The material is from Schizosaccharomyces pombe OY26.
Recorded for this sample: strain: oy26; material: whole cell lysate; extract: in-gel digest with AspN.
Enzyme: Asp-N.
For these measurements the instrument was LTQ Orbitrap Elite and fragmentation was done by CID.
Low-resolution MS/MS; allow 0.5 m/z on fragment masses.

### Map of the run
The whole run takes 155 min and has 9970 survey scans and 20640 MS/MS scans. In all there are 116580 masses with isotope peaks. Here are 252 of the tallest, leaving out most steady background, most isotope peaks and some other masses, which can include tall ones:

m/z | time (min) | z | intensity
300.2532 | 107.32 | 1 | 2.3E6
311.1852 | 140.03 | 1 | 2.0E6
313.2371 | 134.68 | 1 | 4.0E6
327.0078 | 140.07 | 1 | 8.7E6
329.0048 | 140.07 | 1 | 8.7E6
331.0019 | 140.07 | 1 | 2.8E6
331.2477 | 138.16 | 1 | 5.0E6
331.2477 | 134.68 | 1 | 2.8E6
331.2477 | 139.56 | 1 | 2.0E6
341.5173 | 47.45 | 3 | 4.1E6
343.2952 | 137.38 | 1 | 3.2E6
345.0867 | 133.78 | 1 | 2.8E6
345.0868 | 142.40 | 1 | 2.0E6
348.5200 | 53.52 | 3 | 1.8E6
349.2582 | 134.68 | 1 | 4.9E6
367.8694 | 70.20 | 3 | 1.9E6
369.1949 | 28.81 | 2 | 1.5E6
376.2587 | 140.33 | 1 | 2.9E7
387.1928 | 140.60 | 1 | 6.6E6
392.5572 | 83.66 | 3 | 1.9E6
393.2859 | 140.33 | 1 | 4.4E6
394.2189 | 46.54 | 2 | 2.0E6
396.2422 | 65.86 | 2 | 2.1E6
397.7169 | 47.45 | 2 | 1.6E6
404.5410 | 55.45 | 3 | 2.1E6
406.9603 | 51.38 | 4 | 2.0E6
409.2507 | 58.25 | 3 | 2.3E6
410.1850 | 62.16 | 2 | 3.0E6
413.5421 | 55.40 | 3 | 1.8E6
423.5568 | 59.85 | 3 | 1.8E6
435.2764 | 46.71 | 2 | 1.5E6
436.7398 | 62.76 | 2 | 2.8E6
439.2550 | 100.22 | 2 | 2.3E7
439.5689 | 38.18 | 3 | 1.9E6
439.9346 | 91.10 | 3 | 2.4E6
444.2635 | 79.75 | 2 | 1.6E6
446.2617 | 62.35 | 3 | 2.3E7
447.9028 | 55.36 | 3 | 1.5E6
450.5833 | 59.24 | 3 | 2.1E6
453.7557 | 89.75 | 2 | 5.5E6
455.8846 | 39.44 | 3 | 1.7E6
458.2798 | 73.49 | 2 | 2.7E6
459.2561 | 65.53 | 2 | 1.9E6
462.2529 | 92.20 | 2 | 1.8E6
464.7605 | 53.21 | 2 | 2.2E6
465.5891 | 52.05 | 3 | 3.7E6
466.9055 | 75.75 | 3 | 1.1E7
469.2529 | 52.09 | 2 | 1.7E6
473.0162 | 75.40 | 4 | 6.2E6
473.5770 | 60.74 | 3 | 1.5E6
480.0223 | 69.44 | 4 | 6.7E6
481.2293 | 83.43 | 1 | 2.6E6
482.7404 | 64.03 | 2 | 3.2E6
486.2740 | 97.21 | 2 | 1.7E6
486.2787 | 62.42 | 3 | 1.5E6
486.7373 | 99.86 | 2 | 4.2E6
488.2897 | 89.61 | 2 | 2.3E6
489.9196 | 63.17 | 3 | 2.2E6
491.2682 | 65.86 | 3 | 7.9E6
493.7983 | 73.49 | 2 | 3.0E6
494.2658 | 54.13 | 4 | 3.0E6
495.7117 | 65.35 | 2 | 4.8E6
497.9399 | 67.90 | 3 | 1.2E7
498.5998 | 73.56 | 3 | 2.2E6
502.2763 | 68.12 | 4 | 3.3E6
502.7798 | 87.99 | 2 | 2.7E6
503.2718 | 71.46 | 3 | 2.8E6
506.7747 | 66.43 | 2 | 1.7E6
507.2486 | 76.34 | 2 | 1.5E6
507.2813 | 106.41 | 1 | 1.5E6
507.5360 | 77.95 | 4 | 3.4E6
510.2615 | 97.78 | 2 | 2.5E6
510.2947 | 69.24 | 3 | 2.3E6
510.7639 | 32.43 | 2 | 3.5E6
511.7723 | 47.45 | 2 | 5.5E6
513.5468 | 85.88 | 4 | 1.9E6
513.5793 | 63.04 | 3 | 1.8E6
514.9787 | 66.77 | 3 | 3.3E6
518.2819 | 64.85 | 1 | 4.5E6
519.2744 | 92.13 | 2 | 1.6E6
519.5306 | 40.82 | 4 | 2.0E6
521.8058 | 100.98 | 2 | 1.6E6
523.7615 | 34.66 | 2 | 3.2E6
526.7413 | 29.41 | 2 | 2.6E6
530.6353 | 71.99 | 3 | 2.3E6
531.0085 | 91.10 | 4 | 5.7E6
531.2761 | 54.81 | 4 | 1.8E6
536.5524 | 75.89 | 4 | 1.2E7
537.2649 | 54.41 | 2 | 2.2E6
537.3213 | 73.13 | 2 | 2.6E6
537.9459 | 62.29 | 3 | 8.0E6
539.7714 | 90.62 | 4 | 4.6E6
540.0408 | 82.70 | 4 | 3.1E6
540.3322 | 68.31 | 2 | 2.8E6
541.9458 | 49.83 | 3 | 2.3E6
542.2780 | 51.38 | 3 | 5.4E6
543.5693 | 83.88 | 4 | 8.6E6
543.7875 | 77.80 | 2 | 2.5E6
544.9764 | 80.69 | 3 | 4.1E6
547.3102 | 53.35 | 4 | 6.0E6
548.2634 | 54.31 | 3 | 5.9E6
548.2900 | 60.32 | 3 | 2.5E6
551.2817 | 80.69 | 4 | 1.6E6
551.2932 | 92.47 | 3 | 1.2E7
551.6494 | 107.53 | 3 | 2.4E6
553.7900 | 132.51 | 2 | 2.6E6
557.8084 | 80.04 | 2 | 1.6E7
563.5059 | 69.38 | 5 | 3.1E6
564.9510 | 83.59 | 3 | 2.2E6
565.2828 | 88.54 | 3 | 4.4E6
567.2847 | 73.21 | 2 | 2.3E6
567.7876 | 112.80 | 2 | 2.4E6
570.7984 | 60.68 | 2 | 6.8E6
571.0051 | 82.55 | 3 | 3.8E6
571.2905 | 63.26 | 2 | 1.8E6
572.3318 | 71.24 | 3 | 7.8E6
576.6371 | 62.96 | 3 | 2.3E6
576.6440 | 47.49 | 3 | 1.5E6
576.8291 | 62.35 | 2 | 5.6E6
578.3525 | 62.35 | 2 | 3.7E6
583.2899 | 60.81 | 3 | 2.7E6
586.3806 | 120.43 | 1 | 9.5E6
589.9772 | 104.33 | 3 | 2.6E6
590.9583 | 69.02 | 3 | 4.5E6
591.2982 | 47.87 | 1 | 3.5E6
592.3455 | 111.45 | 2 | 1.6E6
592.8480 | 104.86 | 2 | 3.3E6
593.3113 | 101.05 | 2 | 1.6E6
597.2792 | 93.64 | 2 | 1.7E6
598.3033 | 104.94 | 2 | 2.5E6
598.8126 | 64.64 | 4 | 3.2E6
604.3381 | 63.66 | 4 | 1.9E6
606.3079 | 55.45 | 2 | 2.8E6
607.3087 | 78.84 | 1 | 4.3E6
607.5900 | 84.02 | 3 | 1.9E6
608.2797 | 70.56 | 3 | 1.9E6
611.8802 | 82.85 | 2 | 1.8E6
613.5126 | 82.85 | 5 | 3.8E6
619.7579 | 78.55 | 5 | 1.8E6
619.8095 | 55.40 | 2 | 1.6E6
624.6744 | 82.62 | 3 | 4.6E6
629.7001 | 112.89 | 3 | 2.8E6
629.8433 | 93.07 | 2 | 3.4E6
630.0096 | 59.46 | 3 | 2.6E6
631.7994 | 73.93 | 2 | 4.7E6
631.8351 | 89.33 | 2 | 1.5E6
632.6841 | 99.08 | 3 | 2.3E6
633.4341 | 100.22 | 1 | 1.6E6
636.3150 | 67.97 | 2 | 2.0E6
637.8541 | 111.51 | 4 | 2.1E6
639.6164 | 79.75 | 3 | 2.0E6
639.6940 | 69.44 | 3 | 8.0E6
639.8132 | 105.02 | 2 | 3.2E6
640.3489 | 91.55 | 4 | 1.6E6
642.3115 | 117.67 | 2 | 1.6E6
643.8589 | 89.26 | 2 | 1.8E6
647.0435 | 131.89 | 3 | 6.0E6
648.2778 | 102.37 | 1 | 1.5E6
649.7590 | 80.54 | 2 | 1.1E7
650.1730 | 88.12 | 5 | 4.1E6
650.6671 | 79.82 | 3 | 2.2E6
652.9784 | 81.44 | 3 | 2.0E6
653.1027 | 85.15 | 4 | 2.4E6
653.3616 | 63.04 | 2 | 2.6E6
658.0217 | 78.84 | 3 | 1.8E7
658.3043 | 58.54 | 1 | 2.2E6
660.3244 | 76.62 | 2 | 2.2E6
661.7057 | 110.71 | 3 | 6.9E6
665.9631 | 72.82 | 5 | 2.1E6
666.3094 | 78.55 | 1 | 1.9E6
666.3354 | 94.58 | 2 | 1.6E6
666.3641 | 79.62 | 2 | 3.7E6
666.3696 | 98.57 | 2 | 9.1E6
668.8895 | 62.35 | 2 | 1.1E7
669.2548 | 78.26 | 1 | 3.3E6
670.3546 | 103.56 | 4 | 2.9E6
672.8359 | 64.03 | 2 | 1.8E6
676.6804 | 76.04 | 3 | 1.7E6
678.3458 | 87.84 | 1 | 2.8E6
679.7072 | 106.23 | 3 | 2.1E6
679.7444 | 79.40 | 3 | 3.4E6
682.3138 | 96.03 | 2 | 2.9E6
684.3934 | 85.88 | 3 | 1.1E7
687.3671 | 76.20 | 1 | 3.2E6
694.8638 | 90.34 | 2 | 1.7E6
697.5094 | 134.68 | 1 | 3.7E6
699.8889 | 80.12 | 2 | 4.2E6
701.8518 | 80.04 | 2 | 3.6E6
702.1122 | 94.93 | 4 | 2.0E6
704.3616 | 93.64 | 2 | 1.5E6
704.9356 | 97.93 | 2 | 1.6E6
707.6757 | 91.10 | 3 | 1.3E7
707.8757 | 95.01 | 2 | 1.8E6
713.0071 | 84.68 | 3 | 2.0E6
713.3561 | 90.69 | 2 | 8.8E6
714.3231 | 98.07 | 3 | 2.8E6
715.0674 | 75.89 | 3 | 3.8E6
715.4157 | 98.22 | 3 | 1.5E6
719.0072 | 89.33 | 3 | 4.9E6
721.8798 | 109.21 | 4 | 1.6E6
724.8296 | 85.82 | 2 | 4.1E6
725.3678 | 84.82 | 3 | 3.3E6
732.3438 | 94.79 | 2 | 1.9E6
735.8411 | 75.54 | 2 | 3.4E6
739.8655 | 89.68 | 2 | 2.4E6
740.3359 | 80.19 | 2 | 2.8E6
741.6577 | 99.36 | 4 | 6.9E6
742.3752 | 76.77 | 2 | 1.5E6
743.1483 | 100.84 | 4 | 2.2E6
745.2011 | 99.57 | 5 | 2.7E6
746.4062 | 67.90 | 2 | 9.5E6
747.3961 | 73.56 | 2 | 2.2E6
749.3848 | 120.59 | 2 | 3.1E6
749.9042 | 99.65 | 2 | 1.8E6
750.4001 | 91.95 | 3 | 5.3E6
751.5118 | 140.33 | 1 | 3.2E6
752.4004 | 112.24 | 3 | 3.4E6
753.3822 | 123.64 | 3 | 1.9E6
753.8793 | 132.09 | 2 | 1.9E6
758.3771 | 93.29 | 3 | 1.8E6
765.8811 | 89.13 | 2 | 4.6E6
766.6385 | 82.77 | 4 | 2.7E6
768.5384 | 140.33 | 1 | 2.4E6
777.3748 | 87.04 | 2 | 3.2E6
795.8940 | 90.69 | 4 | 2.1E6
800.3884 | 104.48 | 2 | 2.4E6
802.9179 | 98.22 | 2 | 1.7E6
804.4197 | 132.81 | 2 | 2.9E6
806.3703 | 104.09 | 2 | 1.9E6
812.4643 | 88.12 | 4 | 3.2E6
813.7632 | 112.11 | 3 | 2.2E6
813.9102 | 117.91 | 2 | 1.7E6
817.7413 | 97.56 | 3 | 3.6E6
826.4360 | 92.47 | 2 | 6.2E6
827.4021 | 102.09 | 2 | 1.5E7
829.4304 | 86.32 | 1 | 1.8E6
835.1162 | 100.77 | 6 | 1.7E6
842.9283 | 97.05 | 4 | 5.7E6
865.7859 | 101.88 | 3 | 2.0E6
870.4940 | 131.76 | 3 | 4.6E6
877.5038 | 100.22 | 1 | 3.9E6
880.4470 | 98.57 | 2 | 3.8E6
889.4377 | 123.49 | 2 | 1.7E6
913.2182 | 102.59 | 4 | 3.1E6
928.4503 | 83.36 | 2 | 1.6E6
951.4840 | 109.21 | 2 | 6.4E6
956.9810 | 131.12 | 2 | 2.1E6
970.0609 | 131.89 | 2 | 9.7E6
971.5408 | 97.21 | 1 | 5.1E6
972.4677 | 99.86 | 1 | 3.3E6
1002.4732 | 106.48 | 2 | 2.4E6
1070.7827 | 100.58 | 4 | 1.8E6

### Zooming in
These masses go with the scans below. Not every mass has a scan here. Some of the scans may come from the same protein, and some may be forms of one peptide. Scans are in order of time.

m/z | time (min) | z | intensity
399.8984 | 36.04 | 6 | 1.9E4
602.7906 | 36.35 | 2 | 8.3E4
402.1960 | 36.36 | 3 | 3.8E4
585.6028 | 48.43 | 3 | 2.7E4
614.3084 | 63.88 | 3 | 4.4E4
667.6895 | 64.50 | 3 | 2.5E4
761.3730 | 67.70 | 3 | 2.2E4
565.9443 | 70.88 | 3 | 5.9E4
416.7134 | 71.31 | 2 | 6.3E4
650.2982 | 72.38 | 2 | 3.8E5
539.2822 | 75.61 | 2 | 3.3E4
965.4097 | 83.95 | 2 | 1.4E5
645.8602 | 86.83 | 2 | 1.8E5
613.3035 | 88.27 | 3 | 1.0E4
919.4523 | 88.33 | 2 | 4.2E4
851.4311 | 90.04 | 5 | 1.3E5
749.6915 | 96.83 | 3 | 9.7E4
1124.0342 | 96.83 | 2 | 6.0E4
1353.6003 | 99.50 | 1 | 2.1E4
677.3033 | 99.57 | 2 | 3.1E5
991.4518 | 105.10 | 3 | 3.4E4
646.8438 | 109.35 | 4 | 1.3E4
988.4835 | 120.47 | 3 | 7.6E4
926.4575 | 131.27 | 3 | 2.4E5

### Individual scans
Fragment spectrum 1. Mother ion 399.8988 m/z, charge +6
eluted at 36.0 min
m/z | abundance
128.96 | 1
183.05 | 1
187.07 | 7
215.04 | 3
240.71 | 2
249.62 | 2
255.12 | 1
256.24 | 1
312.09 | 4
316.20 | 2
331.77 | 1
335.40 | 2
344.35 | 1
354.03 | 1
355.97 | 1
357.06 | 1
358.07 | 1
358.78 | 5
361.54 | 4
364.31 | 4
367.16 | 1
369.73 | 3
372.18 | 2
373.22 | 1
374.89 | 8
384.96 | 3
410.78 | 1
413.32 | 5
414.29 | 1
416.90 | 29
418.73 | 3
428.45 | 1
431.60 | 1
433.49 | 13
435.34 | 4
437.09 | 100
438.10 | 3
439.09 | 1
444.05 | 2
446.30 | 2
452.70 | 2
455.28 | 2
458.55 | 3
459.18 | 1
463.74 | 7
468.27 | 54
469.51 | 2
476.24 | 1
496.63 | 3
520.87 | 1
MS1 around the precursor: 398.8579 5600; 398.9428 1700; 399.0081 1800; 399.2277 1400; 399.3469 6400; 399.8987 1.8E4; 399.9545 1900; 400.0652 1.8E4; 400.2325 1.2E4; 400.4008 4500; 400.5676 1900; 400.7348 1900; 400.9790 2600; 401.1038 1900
Call: DVTPIPTDSTRRKGGRRGRRL, probability 55%
Protein: Small ribosomal subunit protein uS11A (rps1401, P0CT56), if the peptide is right
Peaks accounted for:
m/z 187.07: a2
m/z 215.04: b2
m/z 316.20: b3

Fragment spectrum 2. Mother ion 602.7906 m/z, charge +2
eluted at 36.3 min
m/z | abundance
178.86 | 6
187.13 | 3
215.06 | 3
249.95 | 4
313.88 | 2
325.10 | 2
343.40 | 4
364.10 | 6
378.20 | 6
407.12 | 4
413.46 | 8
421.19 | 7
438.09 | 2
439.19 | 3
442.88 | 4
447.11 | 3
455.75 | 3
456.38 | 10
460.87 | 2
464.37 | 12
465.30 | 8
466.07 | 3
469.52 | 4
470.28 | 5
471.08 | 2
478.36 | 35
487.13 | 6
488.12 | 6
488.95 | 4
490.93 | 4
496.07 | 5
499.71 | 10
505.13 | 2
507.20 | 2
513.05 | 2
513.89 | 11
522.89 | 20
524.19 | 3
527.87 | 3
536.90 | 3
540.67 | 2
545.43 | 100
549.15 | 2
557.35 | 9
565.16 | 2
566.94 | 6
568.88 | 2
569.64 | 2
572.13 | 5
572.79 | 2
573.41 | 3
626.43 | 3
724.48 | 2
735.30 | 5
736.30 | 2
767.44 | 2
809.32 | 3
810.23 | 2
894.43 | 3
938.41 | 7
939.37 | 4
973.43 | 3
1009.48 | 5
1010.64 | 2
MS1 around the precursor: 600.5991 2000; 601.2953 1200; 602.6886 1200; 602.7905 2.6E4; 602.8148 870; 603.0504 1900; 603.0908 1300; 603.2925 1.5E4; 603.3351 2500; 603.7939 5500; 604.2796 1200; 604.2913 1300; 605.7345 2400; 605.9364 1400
Call: DVVRREAEAC[Carbamidomethyl], probability 99%
Protein: Tubulin beta chain (nda3, P05219)
Peaks accounted for:
m/z 187.13: a2
m/z 215.06: b2
m/z 249.95: y2
m/z 470.28: b4
m/z 478.36: b8^2
m/z 513.89: b9^2
m/z 545.43: y9^2
m/z 626.43: b5
m/z 735.30: y6
m/z 736.30: y6 iso1
m/z 809.32: b7-17
m/z 938.41: b8-17
m/z 939.37: b8-17 iso1
m/z 973.43: y8-17
m/z 1009.48: b9-17
m/z 1010.64: b9-17 iso1

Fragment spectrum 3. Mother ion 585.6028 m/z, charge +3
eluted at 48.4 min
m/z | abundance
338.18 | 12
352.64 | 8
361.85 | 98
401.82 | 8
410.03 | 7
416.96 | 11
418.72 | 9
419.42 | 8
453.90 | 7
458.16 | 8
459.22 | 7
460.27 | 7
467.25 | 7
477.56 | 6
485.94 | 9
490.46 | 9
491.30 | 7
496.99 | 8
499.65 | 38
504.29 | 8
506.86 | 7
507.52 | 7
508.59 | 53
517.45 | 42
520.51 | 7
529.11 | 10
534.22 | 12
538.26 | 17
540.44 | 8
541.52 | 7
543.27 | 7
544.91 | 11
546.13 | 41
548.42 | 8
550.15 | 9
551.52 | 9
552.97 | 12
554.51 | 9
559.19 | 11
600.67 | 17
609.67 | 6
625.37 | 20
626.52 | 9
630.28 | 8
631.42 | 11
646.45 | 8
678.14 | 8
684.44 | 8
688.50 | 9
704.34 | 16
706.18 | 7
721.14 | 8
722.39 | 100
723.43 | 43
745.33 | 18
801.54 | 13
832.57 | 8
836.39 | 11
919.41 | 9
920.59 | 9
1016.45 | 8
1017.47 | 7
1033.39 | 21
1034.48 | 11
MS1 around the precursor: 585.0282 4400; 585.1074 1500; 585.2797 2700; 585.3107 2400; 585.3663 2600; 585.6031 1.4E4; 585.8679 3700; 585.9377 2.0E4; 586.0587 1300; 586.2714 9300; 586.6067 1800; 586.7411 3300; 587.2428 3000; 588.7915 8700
Call: DASRSIDSSNPSAEYR, probability 99%
Protein: Uncharacterized HTH La-type RNA-binding protein C1527.03 (SPAC1527.03, Q9P6K0)
Peaks accounted for:
m/z 338.18: y2
m/z 361.85: y6^2
m/z 416.96: b8^2
m/z 418.72: y7^2
m/z 460.27: b9^2
m/z 467.25: y3
m/z 517.45: b10^2
m/z 538.26: y4
m/z 625.37: y5
m/z 626.52: y5 iso1
m/z 630.28: b6
m/z 704.34: y6-18
m/z 722.39: y6
m/z 723.43: y6 iso1
m/z 745.33: b7
m/z 836.39: y7
m/z 919.41: b9
m/z 1016.45: b10-17
m/z 1017.47: b10-17 iso1
m/z 1033.39: b10
m/z 1034.48: b10 iso1

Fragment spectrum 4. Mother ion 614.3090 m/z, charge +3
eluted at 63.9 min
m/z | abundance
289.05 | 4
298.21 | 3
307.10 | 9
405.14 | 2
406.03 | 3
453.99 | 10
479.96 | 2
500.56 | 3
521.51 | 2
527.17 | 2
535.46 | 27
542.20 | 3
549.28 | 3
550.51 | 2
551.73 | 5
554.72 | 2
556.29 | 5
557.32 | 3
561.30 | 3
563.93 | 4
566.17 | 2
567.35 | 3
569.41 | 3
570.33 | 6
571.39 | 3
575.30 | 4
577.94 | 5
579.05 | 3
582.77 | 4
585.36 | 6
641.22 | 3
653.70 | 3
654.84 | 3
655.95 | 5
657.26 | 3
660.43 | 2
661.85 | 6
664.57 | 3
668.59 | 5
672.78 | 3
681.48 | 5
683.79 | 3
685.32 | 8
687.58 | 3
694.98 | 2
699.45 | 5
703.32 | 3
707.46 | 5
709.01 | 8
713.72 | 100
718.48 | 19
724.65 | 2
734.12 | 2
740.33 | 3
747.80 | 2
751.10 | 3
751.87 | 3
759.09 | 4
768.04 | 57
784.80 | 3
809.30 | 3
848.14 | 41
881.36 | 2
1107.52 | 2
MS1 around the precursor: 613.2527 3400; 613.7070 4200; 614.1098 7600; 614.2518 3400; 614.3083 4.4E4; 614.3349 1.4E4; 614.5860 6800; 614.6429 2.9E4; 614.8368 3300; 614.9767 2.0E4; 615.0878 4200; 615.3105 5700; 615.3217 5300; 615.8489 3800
Call: VKQVSDSSEFKSIVC[Carbamidomethyl]Q, probability 99%
Protein: Thioredoxin-1 (trx1, O14463)
Peaks accounted for:
m/z 307.10: y2
m/z 406.03: y3
m/z 542.20: b5
m/z 549.28: y9^2
m/z 657.26: b6
m/z 718.48: b13^2
m/z 768.04: b14^2
m/z 848.14: b15^2
m/z 881.36: y7
m/z 1107.52: b10

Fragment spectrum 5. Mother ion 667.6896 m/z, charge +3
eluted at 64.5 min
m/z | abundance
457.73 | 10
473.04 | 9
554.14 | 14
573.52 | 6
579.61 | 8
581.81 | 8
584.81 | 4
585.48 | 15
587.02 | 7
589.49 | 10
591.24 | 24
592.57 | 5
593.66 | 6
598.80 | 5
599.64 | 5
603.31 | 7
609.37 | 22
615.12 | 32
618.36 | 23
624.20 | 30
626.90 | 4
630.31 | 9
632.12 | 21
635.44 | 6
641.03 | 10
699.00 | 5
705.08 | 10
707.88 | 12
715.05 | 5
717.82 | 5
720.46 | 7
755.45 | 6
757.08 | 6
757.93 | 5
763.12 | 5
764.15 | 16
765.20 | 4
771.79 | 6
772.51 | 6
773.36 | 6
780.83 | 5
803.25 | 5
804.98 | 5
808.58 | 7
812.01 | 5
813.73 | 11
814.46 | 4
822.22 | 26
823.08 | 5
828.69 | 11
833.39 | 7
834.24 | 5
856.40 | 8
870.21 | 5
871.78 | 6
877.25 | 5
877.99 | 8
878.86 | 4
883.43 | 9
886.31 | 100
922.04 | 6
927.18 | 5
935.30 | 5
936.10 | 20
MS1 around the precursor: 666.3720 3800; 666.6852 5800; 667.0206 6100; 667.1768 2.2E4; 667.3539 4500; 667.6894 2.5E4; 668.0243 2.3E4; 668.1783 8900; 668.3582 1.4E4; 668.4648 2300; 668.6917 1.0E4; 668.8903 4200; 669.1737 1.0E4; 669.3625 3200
Call: DELVRNETKNRGMVQVL, probability 99%
Protein: Ribosome maturation protein sdo1 (sdo1, O14179)
Peaks accounted for:
m/z 589.49: y5
m/z 591.24: b15^3 or b10-18^2
m/z 624.20: b16^3
m/z 822.22: b14^2
m/z 886.31: b15^2

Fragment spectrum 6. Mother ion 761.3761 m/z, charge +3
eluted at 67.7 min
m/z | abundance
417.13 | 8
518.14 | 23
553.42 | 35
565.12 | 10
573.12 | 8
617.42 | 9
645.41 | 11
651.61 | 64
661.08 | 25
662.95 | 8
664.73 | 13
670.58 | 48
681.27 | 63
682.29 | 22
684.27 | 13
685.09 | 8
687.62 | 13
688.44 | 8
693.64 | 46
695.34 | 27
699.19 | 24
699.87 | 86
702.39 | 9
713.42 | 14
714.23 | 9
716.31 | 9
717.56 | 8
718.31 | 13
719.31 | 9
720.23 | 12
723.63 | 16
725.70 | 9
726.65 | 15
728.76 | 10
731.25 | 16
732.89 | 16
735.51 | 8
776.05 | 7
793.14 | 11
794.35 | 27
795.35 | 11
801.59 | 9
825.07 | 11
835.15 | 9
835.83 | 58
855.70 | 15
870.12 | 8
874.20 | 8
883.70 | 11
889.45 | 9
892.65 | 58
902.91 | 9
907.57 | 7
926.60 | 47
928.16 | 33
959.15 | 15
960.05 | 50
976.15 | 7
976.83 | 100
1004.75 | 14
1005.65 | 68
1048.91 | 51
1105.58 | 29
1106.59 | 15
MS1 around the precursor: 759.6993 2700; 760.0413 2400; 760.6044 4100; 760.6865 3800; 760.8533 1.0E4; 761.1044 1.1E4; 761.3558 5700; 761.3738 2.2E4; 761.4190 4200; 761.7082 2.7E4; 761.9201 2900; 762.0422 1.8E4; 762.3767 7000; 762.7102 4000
Call: DASGPANYGESKPTLLYTNQR, probability 99%
Protein: Post-transcriptional regulator mkt1 (mkt1, Q9UTN2)
Peaks accounted for:
m/z 417.13: y3
m/z 518.14: y4
m/z 553.42: y9^2
m/z 617.42: y10^2
m/z 651.61: y17^3
m/z 661.08: y11^2
m/z 670.58: y18^3
m/z 681.27: y5
m/z 682.29: y5 iso1
m/z 725.70: y12^2
m/z 776.05: b8
m/z 794.35: y6
m/z 795.35: y6 iso1
m/z 801.59: b16^2
m/z 835.83: y14^2
m/z 889.45: y7-18
m/z 892.65: y15^2
m/z 907.57: y7
m/z 928.16: y16^2
m/z 976.83: y17^2
m/z 1048.91: y19^2
m/z 1105.58: y9
m/z 1106.59: y9 iso1

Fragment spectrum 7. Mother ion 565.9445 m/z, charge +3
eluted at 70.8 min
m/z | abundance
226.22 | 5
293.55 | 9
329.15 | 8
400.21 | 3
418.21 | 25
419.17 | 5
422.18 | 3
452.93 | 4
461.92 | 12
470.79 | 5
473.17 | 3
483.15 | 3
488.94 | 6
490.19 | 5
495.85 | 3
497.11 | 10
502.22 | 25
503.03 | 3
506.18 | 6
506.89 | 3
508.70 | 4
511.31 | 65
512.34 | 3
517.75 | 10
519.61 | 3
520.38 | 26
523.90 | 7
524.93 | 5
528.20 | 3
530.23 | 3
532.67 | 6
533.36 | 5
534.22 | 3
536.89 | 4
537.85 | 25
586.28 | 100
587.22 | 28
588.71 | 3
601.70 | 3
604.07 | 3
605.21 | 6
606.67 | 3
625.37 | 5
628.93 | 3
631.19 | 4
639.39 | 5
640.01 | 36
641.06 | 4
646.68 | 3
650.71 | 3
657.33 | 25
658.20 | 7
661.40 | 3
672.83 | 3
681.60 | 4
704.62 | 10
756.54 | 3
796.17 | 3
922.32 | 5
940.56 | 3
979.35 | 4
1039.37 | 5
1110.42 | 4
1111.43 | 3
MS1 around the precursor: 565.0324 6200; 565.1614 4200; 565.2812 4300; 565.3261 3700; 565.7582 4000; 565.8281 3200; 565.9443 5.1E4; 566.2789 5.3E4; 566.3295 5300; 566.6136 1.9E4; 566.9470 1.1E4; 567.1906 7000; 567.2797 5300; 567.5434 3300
Call: DRMMATFSVAPAPKSS, probability 99%
Protein: Tubulin beta chain (nda3, P05219)
Peaks accounted for:
m/z 293.55: y6^2
m/z 329.15: y7^2
m/z 400.21: y4-18
m/z 418.21: y4
m/z 419.17: y4 iso1
m/z 422.18: y9^2
m/z 461.92: b8-18^2
m/z 470.79: b8^2
m/z 502.22: b14^3
m/z 511.31: b9-18^2
m/z 520.38: b9^2
m/z 586.28: y6
m/z 605.21: b5
m/z 640.01: b12^2
m/z 657.33: y7
m/z 658.20: y7 iso1
m/z 922.32: b8-18
m/z 1039.37: b9
m/z 1110.42: b10
m/z 1111.43: b10 iso1

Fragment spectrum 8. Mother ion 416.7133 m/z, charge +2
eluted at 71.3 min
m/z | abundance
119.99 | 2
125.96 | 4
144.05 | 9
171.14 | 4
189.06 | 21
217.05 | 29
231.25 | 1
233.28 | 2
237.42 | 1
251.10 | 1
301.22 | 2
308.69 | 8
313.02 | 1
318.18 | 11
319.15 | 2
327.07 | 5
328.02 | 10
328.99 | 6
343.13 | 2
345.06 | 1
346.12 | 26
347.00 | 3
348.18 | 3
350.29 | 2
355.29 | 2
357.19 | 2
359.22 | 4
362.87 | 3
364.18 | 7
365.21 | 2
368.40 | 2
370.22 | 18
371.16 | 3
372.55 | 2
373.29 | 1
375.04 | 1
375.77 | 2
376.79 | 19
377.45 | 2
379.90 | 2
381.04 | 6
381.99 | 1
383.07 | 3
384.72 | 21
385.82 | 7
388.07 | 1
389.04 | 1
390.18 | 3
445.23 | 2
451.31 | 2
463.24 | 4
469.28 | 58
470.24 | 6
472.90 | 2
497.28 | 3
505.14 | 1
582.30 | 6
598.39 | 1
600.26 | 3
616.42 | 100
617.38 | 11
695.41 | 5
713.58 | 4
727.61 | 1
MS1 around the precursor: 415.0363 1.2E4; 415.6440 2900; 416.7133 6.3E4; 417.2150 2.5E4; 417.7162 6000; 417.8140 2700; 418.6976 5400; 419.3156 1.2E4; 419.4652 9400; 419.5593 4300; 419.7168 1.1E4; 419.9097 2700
Call: DTFVHIT, probability 99%
Protein: Small ribosomal subunit protein uS11A (rps1401, P0CT56)
Peaks accounted for:
m/z 189.06: a2
m/z 217.05: b2
m/z 233.28: y2
m/z 308.69: y5^2
m/z 346.12: b3-18
m/z 359.22: y6^2
m/z 364.18: b3
m/z 365.21: b3 iso1
m/z 370.22: y3
m/z 371.16: y3 iso1
m/z 445.23: b4-18
m/z 451.31: y4-18
m/z 463.24: b4
m/z 469.28: y4
m/z 470.24: y4 iso1
m/z 582.30: b5-18
m/z 600.26: b5
m/z 616.42: y5
m/z 617.38: y5 iso1
m/z 695.41: b6-18

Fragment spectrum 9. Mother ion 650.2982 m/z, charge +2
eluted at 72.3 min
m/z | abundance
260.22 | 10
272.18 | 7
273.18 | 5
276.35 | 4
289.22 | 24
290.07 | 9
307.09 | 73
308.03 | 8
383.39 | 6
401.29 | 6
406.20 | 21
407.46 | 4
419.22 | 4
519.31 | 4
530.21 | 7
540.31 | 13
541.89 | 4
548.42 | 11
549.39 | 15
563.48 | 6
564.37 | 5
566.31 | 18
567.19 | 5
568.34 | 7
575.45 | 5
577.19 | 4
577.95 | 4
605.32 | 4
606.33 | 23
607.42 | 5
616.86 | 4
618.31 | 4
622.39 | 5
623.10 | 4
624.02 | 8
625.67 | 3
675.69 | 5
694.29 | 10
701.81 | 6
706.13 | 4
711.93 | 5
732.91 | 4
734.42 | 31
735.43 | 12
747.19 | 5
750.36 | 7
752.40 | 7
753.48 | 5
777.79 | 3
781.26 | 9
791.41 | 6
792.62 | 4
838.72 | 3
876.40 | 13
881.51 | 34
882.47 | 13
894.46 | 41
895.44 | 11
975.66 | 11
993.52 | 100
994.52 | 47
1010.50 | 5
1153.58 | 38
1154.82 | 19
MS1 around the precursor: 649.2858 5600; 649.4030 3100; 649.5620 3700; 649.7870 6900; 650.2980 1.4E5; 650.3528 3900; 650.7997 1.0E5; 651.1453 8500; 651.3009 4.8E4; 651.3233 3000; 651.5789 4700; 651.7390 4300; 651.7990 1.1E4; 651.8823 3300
Relative to scan 4, this peptide measures about 541.32 Da lighter. The peaks in common include that scan's y2, y3, y7 and y9^2. Moved by the same mass: scan 4's b10 to 566.31 (b5 here).
Call: DSSEFKSIVC[Carbamidomethyl]Q, probability 99%
Protein: Thioredoxin-1 (trx1, O14463)
Peaks accounted for:
m/z 272.18: b3-18
m/z 289.22: y2-18
m/z 307.09: y2
m/z 401.29: b4-18
m/z 406.20: y3
m/z 419.22: b4
m/z 519.31: y4
m/z 540.31: y9-18^2
m/z 549.39: y9^2
m/z 566.31: b5
m/z 567.19: b5 iso1
m/z 606.33: y5
m/z 607.42: y5 iso1
m/z 694.29: b6
m/z 734.42: y6
m/z 735.43: y6 iso1
m/z 781.26: b7
m/z 876.40: b8-18
m/z 881.51: y7
m/z 882.47: y7 iso1
m/z 894.46: b8
m/z 895.44: b8 iso1
m/z 993.52: b9
m/z 994.52: b9 iso1
m/z 1010.50: y8
m/z 1153.58: b10

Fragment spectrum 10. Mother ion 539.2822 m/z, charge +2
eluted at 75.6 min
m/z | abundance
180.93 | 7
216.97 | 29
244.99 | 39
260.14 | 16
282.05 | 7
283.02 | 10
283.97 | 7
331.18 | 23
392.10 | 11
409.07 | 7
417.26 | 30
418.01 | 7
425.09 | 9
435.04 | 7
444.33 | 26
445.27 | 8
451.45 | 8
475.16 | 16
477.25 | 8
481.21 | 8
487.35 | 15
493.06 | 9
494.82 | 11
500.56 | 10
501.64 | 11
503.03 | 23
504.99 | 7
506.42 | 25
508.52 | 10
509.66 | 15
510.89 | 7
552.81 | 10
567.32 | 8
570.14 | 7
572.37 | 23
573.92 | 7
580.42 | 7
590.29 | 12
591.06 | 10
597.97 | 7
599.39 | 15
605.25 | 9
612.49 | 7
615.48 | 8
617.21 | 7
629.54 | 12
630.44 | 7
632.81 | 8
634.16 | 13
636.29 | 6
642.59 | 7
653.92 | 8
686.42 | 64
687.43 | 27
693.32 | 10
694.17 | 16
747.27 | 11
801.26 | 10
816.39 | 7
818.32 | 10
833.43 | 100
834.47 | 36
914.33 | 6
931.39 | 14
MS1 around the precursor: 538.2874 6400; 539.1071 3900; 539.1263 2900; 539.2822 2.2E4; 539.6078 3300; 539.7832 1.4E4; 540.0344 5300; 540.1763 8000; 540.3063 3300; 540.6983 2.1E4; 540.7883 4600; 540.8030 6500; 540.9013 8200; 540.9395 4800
Call: DEFNQLALK, probability 99%
Protein: Uncharacterized membrane protein C757.15 (SPCC757.15, C6Y4C7)
Peaks accounted for:
m/z 216.97: a2
m/z 244.99: b2
m/z 260.14: y2
m/z 331.18: y3
m/z 392.10: b3
m/z 417.26: y7^2
m/z 444.33: y4
m/z 445.27: y4 iso1
m/z 572.37: y5
m/z 617.21: b5-17
m/z 634.16: b5
m/z 686.42: y6
m/z 687.43: y6 iso1
m/z 747.27: b6
m/z 801.26: b7-17
m/z 816.39: y7-17
m/z 818.32: b7
m/z 833.43: y7
m/z 834.47: y7 iso1
m/z 914.33: b8-17
m/z 931.39: b8

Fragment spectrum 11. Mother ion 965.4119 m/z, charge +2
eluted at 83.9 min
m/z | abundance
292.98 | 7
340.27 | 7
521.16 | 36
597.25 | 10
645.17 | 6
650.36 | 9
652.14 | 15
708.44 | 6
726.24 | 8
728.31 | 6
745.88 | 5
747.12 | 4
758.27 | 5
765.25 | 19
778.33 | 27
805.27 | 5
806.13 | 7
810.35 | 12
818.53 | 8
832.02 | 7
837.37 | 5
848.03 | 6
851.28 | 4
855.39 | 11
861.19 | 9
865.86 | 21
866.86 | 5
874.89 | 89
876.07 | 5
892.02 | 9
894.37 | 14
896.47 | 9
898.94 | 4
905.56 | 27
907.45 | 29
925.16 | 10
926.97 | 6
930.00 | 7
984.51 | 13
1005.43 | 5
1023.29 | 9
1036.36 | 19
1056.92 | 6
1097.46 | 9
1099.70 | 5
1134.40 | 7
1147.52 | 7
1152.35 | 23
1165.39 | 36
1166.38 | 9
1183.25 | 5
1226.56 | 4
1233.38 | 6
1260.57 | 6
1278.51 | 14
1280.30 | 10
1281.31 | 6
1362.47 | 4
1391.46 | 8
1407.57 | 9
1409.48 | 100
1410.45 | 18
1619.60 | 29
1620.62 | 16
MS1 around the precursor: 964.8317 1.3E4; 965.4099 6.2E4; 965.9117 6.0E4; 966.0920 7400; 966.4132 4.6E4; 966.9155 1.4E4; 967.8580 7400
Call: DEDYEIEEEKEPLEY, probability 99%
Protein: Tubulin beta chain (nda3, P05219)
Peaks accounted for:
m/z 292.98: y2-18
m/z 521.16: y4
m/z 650.36: y5
m/z 652.14: b5
m/z 765.25: b6
m/z 778.33: y6
m/z 810.35: b13^2
m/z 874.89: b14^2
m/z 894.37: b7
m/z 898.94: y14-18^2
m/z 907.45: y7
m/z 1005.43: b8-18
m/z 1023.29: b8
m/z 1036.36: y8
m/z 1134.40: b9-18
m/z 1147.52: y9-18
m/z 1152.35: b9
m/z 1165.39: y9
m/z 1166.38: y9 iso1
m/z 1260.57: y10-18
m/z 1278.51: y10
m/z 1280.30: b10
m/z 1281.31: b10 iso1
m/z 1391.46: b11-18
m/z 1407.57: y11
m/z 1409.48: b11
m/z 1410.45: b11 iso1
m/z 1619.60: b13
m/z 1620.62: b13 iso1

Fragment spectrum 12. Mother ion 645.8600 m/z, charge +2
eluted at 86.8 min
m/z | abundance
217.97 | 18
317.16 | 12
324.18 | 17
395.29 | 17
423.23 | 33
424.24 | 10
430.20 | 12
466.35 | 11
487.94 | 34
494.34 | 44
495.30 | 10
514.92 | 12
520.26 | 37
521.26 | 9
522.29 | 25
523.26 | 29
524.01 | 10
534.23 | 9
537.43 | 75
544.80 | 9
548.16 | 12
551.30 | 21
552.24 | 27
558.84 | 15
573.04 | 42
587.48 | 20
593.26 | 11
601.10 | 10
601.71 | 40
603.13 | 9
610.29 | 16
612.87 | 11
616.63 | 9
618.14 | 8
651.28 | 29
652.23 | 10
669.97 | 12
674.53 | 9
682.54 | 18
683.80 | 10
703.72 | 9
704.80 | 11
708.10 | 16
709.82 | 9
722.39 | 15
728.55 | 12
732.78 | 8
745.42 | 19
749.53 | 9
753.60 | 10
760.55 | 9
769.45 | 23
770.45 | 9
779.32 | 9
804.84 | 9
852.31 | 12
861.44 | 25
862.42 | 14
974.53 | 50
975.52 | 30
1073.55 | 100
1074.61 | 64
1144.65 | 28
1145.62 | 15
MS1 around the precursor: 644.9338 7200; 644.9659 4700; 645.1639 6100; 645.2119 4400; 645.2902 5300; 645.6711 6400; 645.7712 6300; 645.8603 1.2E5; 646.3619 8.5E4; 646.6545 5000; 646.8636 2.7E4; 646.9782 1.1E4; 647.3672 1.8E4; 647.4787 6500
Call: none found

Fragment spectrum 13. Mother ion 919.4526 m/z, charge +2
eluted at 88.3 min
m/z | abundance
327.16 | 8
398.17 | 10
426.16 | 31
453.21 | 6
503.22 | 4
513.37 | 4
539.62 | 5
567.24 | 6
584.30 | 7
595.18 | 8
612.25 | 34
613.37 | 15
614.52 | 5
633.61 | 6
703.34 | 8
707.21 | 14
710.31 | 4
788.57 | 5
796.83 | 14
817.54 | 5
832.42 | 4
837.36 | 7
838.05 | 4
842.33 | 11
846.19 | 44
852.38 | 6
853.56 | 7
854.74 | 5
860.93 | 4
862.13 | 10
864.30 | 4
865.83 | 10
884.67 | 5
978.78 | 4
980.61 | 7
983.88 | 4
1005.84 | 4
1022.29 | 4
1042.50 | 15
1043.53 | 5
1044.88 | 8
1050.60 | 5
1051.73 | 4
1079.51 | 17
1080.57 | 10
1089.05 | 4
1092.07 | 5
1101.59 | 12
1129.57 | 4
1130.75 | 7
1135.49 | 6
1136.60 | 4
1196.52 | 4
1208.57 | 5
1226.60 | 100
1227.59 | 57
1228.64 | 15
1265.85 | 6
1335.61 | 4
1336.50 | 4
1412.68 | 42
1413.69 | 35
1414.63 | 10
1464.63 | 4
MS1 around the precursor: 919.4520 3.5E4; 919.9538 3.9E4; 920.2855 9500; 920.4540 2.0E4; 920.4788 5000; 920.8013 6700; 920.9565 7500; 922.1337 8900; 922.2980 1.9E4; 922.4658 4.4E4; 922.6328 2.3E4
Call: DPNVWPSPEIAEKQVE, probability 99%
Protein: Uncharacterized HTH La-type RNA-binding protein C1527.03 (SPAC1527.03, Q9P6K0)
Peaks accounted for:
m/z 327.16: b3
m/z 398.17: a4
m/z 426.16: b4
m/z 503.22: y4
m/z 584.30: a5
m/z 595.18: b5-17
m/z 612.25: b5
m/z 613.37: b5 iso1
m/z 703.34: y6
m/z 707.21: y12^2
m/z 796.83: b14^2
m/z 846.19: b15^2
m/z 862.13: y15^2
m/z 1022.29: b9
m/z 1042.50: y9
m/z 1043.53: y9 iso1
m/z 1129.57: y10
m/z 1135.49: b10
m/z 1136.60: b10 iso1
m/z 1208.57: y11-18
m/z 1226.60: y11
m/z 1227.59: y11 iso1
m/z 1335.61: b12
m/z 1336.50: b12 iso1
m/z 1412.68: y12
m/z 1413.69: y12 iso1

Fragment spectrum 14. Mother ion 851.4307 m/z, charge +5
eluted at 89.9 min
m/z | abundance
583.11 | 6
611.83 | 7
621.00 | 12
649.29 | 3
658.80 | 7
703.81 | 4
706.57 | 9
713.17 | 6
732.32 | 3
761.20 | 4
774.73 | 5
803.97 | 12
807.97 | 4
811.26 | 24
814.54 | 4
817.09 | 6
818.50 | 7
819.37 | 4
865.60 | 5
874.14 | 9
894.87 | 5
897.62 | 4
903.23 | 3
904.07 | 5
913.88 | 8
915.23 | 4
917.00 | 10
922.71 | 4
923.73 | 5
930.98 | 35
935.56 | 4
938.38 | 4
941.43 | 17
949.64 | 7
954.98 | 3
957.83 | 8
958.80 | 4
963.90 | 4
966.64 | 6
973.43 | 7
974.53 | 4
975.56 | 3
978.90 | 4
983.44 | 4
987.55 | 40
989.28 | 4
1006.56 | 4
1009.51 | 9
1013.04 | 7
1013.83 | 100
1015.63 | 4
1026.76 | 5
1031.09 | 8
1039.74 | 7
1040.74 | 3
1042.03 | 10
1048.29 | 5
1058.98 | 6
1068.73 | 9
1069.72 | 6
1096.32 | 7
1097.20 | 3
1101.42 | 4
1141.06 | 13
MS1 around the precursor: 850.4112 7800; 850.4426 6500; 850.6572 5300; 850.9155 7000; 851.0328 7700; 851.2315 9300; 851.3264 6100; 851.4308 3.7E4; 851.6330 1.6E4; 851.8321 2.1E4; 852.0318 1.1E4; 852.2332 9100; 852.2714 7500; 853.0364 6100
Call: DAVKSGKFGNLFRPDNIIYGQSGAGNIWAKGHYTEGAELA with an M+1 precursor, probability 80%
Protein: Tubulin beta chain (nda3, P05219), if the peptide is right
Peaks accounted for:
m/z 706.57: y21^3
m/z 874.14: b16^2 or y25^3
m/z 930.98: b17^2
m/z 1068.73: b19^2

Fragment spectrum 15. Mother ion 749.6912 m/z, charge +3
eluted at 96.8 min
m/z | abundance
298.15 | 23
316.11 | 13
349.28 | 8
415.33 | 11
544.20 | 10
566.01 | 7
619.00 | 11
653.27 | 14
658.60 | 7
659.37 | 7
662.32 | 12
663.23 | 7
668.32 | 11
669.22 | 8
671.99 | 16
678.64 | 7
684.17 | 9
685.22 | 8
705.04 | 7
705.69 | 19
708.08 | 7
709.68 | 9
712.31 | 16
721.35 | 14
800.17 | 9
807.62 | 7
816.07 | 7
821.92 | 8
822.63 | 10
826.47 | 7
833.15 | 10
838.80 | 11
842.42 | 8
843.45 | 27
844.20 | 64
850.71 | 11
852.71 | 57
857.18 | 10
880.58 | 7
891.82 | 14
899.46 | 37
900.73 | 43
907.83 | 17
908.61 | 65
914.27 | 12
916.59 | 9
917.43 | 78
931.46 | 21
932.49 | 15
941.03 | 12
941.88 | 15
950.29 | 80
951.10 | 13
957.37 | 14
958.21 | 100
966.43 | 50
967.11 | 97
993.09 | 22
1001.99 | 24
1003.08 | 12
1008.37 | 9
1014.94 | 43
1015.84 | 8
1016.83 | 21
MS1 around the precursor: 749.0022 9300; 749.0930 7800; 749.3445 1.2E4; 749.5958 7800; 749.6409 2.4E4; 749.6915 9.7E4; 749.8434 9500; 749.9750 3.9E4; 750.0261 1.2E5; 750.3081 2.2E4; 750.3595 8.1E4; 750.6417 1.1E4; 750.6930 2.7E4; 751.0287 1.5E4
Call: DTVVEPYNATLSMHQLVENS, probability 99%
Protein: Tubulin beta chain (nda3, P05219)
Peaks accounted for:
m/z 298.15: b3-18
m/z 316.11: b3
m/z 349.28: y3
m/z 415.33: b4
m/z 544.20: b5
m/z 826.47: y7
m/z 844.20: b15^2
m/z 852.71: y15^2
m/z 900.73: b16^2
m/z 941.03: b17-18^2
m/z 950.29: b17^2
m/z 957.37: y8
m/z 966.43: y17^2
m/z 1014.94: b18^2

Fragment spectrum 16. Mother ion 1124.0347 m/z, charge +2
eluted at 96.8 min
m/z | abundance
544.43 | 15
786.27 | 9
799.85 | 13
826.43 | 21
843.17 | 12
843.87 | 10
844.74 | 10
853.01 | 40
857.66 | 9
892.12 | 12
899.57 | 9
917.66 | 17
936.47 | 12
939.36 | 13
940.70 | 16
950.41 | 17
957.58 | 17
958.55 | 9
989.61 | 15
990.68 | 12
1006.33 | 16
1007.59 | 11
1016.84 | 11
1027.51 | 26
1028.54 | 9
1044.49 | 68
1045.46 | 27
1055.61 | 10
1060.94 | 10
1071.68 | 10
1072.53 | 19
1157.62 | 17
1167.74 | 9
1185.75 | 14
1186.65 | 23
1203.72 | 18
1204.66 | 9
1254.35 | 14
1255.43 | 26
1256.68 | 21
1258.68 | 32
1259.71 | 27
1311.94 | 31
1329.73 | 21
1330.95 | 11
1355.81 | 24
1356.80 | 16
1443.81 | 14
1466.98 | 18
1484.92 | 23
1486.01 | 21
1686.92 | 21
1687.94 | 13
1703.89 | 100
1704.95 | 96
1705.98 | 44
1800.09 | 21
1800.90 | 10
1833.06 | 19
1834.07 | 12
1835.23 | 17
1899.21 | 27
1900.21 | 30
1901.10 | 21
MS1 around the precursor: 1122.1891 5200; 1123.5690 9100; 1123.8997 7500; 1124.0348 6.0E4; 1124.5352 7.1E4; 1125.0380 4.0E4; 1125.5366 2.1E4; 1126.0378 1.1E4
The same neutral mass as scan 15, in a different charge state and at about the same time. The peaks in common include that scan's b5, y7 and y8.
Call: DTVVEPYNATLSMHQLVENS, probability 99%
Protein: Tubulin beta chain (nda3, P05219)
Peaks accounted for:
m/z 544.43: b5
m/z 826.43: y7
m/z 957.58: y8
m/z 958.55: y8 iso1
m/z 989.61: b9
m/z 990.68: b9 iso1
m/z 1027.51: y9-17
m/z 1028.54: y9-17 iso1
m/z 1044.49: y9
m/z 1045.46: y9 iso1
m/z 1072.53: b10-18
m/z 1157.62: y10
m/z 1185.75: b11-18
m/z 1186.65: b11-17
m/z 1203.72: b11
m/z 1204.66: b11 iso1
m/z 1258.68: y11
m/z 1259.71: y11 iso1
m/z 1329.73: y12
m/z 1443.81: y13
m/z 1686.92: b15
m/z 1687.94: b15 iso1
m/z 1703.89: y15
m/z 1704.95: y15 iso1
m/z 1800.09: b16
m/z 1800.90: b16 iso1
m/z 1833.06: y16
m/z 1834.07: y16 iso1
m/z 1899.21: b17
m/z 1900.21: b17 iso1

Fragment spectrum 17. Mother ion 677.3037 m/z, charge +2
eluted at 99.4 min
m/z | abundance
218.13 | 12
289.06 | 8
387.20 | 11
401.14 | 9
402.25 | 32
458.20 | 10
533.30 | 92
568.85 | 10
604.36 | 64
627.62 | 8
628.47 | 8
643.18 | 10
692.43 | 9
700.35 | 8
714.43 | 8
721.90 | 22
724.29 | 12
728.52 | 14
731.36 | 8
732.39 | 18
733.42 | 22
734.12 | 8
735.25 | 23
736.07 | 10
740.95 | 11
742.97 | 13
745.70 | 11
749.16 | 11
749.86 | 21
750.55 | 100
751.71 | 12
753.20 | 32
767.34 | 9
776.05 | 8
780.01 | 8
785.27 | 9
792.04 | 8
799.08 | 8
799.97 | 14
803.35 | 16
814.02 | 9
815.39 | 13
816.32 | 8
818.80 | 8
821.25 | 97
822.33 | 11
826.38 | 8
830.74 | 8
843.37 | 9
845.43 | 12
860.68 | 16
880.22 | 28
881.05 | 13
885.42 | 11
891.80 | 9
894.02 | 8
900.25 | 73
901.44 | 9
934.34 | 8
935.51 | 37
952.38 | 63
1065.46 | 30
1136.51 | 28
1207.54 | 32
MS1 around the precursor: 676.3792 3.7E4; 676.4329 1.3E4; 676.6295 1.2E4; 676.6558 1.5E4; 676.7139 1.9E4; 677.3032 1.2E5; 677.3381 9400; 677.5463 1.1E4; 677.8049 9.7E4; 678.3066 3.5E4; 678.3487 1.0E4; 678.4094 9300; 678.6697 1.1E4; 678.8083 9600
Call: DESSPYAAMLAAQ, probability 99%
Protein: Small ribosomal subunit protein uS11A (rps1401, P0CT56)
Peaks accounted for:
m/z 218.13: y2
m/z 289.06: y3
m/z 401.14: b4-18
m/z 402.25: y4
m/z 533.30: y5
m/z 604.36: y6
m/z 732.39: b7-18
m/z 803.35: b8-18
m/z 821.25: b8
m/z 822.33: b8 iso1
m/z 934.34: b9-18
m/z 935.51: y9
m/z 952.38: b9
m/z 1065.46: b10
m/z 1136.51: b11
m/z 1207.54: b12

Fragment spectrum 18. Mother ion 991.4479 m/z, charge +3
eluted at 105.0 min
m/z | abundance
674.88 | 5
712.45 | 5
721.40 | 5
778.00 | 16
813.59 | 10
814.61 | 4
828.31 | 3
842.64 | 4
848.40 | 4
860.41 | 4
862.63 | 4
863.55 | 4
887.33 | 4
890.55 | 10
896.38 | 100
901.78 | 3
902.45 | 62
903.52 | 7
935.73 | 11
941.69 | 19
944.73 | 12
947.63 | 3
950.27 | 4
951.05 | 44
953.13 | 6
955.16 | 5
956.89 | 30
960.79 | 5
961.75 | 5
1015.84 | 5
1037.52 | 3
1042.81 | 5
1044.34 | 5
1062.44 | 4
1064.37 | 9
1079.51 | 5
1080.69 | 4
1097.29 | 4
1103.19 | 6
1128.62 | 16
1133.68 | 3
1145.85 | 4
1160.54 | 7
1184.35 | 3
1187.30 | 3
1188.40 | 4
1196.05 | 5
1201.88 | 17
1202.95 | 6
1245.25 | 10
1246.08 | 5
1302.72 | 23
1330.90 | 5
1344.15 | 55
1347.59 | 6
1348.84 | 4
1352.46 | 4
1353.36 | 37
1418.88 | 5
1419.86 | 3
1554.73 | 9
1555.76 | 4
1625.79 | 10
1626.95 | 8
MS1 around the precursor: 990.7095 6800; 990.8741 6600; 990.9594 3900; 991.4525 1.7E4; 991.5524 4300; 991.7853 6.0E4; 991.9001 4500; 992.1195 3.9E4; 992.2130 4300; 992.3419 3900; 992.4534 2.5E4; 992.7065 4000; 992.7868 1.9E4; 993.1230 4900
Call: DFFATWC[Carbamidomethyl]GPC[Carbamidomethyl]KAIAPKFEQFSNTYS, probability 90%
Protein: Thioredoxin-1 (trx1, O14463)
Peaks accounted for:
m/z 721.40: b12^2
m/z 778.00: b13^2
m/z 813.59: b14^2
m/z 828.31: y7-18
m/z 902.45: b23^3
m/z 956.89: b24^3
m/z 1064.37: b9-18 or b18^2
m/z 1103.19: y19^2
m/z 1196.05: y20^2
m/z 1201.88: b20^2
m/z 1245.25: b21^2
m/z 1347.59: y11
m/z 1554.73: b13
m/z 1555.76: b13 iso1
m/z 1625.79: b14
m/z 1626.95: b14 iso1

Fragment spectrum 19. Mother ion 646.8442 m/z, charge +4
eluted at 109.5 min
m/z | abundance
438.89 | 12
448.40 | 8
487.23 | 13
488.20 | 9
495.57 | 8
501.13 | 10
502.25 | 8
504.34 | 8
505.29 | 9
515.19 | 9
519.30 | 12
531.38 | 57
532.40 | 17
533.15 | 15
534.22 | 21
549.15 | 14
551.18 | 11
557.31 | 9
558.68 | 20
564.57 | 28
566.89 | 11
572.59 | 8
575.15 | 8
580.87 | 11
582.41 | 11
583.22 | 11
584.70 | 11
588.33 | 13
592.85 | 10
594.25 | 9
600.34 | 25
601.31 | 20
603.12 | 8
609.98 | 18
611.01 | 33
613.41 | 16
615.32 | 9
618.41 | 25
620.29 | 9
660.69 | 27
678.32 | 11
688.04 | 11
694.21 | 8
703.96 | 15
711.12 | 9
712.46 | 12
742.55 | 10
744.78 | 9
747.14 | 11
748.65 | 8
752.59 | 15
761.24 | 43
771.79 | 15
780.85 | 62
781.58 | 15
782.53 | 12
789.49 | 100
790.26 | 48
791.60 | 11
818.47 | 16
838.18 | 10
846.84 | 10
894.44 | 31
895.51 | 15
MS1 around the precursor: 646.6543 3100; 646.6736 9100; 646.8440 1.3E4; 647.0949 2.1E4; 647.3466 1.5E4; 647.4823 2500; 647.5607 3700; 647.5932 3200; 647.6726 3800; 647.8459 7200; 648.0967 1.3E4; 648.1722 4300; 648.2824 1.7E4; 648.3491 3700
Call: DLKMSATFIGNSTSIQEIFRRLG, probability 99%
Protein: Tubulin beta chain (nda3, P05219)
Peaks accounted for:
m/z 504.34: b9^2
m/z 575.15: b5
m/z 703.96: y12^2
m/z 761.24: y13^2 or y6
m/z 789.49: y14^2
m/z 894.44: b8
m/z 895.51: b8 iso1

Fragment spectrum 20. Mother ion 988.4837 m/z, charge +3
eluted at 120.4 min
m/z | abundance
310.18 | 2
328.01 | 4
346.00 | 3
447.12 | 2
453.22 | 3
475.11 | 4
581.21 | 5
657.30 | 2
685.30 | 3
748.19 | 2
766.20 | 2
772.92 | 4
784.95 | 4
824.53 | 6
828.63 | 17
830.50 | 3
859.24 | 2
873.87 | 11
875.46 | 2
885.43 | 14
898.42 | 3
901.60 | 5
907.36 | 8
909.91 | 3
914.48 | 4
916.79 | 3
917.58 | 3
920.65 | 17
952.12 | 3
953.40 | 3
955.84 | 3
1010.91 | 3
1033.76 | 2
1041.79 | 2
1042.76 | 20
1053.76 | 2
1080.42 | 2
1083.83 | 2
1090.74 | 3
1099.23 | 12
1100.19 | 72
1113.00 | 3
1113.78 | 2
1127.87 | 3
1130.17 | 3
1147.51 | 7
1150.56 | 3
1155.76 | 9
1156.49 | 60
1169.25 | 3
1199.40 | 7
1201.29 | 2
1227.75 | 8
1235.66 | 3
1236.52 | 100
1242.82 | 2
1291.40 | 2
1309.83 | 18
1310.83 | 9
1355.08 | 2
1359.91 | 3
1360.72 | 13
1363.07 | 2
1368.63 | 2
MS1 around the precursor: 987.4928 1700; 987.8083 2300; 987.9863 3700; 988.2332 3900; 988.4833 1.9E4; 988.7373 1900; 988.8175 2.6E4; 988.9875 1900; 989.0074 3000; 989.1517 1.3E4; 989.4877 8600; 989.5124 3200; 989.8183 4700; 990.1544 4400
Call: DETFC[Carbamidomethyl]IDNEALSSIFANTLKIKSPSY, probability 99%
Protein: Tubulin beta chain (nda3, P05219)
Peaks accounted for:
m/z 346.00: b3
m/z 453.22: y4
m/z 475.11: b4-18
m/z 581.21: y5
m/z 766.20: b6
m/z 784.95: y14^2
m/z 828.63: y15^2
m/z 873.87: y23^3
m/z 885.43: y16^2
m/z 920.65: y17^2
m/z 1099.23: y20^2
m/z 1150.56: y10
m/z 1156.49: y21^2
m/z 1236.52: y22^2
m/z 1309.83: y23^2
m/z 1368.63: y12

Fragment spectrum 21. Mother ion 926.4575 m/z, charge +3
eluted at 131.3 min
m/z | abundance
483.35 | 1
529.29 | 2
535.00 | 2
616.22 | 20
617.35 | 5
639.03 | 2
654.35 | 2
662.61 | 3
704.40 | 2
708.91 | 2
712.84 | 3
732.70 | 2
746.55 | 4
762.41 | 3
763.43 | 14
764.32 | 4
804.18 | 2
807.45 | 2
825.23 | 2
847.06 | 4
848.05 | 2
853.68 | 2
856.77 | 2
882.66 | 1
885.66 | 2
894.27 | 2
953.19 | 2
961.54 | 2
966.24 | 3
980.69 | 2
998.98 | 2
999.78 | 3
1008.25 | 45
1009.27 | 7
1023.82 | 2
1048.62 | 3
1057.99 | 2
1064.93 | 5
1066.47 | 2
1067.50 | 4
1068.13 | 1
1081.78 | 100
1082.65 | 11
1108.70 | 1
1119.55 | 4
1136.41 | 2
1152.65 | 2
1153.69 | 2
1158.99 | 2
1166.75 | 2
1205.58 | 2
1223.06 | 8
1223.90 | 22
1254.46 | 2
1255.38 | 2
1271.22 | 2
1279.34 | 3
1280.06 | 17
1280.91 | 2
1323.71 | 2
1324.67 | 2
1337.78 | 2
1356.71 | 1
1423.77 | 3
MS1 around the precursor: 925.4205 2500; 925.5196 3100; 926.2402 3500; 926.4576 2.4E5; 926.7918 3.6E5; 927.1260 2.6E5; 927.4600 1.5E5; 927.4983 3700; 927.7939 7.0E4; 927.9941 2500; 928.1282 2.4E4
Call: DDLNHLVSAVMAGVTTSFRFPGELNS, probability 99%
Protein: Tubulin beta chain (nda3, P05219)
Peaks accounted for:
m/z 616.22: y6
m/z 617.35: y6 iso1
m/z 662.61: b13^2
m/z 762.41: b15^2
m/z 763.43: y7
m/z 764.32: y7 iso1
m/z 1008.25: b19^2
m/z 1048.62: y9-18
m/z 1066.47: y9
m/z 1081.78: b20^2
m/z 1153.69: y10
m/z 1223.06: b23^2
m/z 1280.06: b24^2

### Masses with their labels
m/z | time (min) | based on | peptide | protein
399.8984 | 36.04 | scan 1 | DVTPIPTDSTRRKGGRRGRRL (uncertain) | rps1401, if the peptide is right
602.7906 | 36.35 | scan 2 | DVVRREAEAC[Carbamidomethyl] | nda3
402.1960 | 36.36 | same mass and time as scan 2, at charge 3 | DVVRREAEAC[Carbamidomethyl] | nda3
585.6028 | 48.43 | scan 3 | DASRSIDSSNPSAEYR | SPAC1527.03
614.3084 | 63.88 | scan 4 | VKQVSDSSEFKSIVC[Carbamidomethyl]Q | trx1
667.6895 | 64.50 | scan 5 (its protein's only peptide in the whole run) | DELVRNETKNRGMVQVL | sdo1 (rests on one peptide)
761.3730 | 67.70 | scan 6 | DASGPANYGESKPTLLYTNQR | mkt1
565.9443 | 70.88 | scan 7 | DRMMATFSVAPAPKSS | nda3
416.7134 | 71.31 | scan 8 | DTFVHIT | rps1401
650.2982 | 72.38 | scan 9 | DSSEFKSIVC[Carbamidomethyl]Q | trx1
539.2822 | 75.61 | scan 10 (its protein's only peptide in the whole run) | DEFNQLALK | SPCC757.15 (rests on one peptide)
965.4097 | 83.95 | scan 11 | DEDYEIEEEKEPLEY | nda3
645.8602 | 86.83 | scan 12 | not assigned | -
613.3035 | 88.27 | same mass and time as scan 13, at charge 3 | DPNVWPSPEIAEKQVE | SPAC1527.03
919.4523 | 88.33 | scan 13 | DPNVWPSPEIAEKQVE | SPAC1527.03
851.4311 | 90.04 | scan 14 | DAVKSGKFGNLFRPDNIIYGQSGAGNIWAKGHYTEGAELA with an M+1 precursor (uncertain) | nda3, if the peptide is right
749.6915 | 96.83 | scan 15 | DTVVEPYNATLSMHQLVENS | nda3
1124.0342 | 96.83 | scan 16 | DTVVEPYNATLSMHQLVENS | nda3
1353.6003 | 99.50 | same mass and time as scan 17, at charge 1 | DESSPYAAMLAAQ | rps1401
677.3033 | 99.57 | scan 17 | DESSPYAAMLAAQ | rps1401
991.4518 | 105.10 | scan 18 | DFFATWC[Carbamidomethyl]GPC[Carbamidomethyl]KAIAPKFEQFSNTYS | trx1
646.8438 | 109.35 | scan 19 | DLKMSATFIGNSTSIQEIFRRLG | nda3
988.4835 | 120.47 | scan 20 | DETFC[Carbamidomethyl]IDNEALSSIFANTLKIKSPSY | nda3
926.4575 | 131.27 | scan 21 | DDLNHLVSAVMAGVTTSFRFPGELNS | nda3

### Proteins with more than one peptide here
- Scans 2, 7, 11, 15, 16, 19, 20 and 21: 7 peptides of Tubulin beta chain (nda3, P05219). These scans cover residues 118-127, 161-248, 360-382 and 434-448 of its 448 residues. Scan 14 may belong here too.
- Scans 3 and 13: 2 peptides of Uncharacterized HTH La-type RNA-binding protein C1527.03 (SPAC1527.03, Q9P6K0). These scans cover residues 110-125 and 201-216 of its 475 residues.
- Scans 4, 9 and 18: 3 peptides of Thioredoxin-1 (trx1, O14463). These scans cover residues 2-17 and 24-48 of its 103 residues.
- Scans 8 and 17: 2 peptides of Small ribosomal subunit protein uS11A (rps1401, P0CT56). These scans cover residues 27-33 and 55-67 of its 139 residues. Scan 1 may belong here too.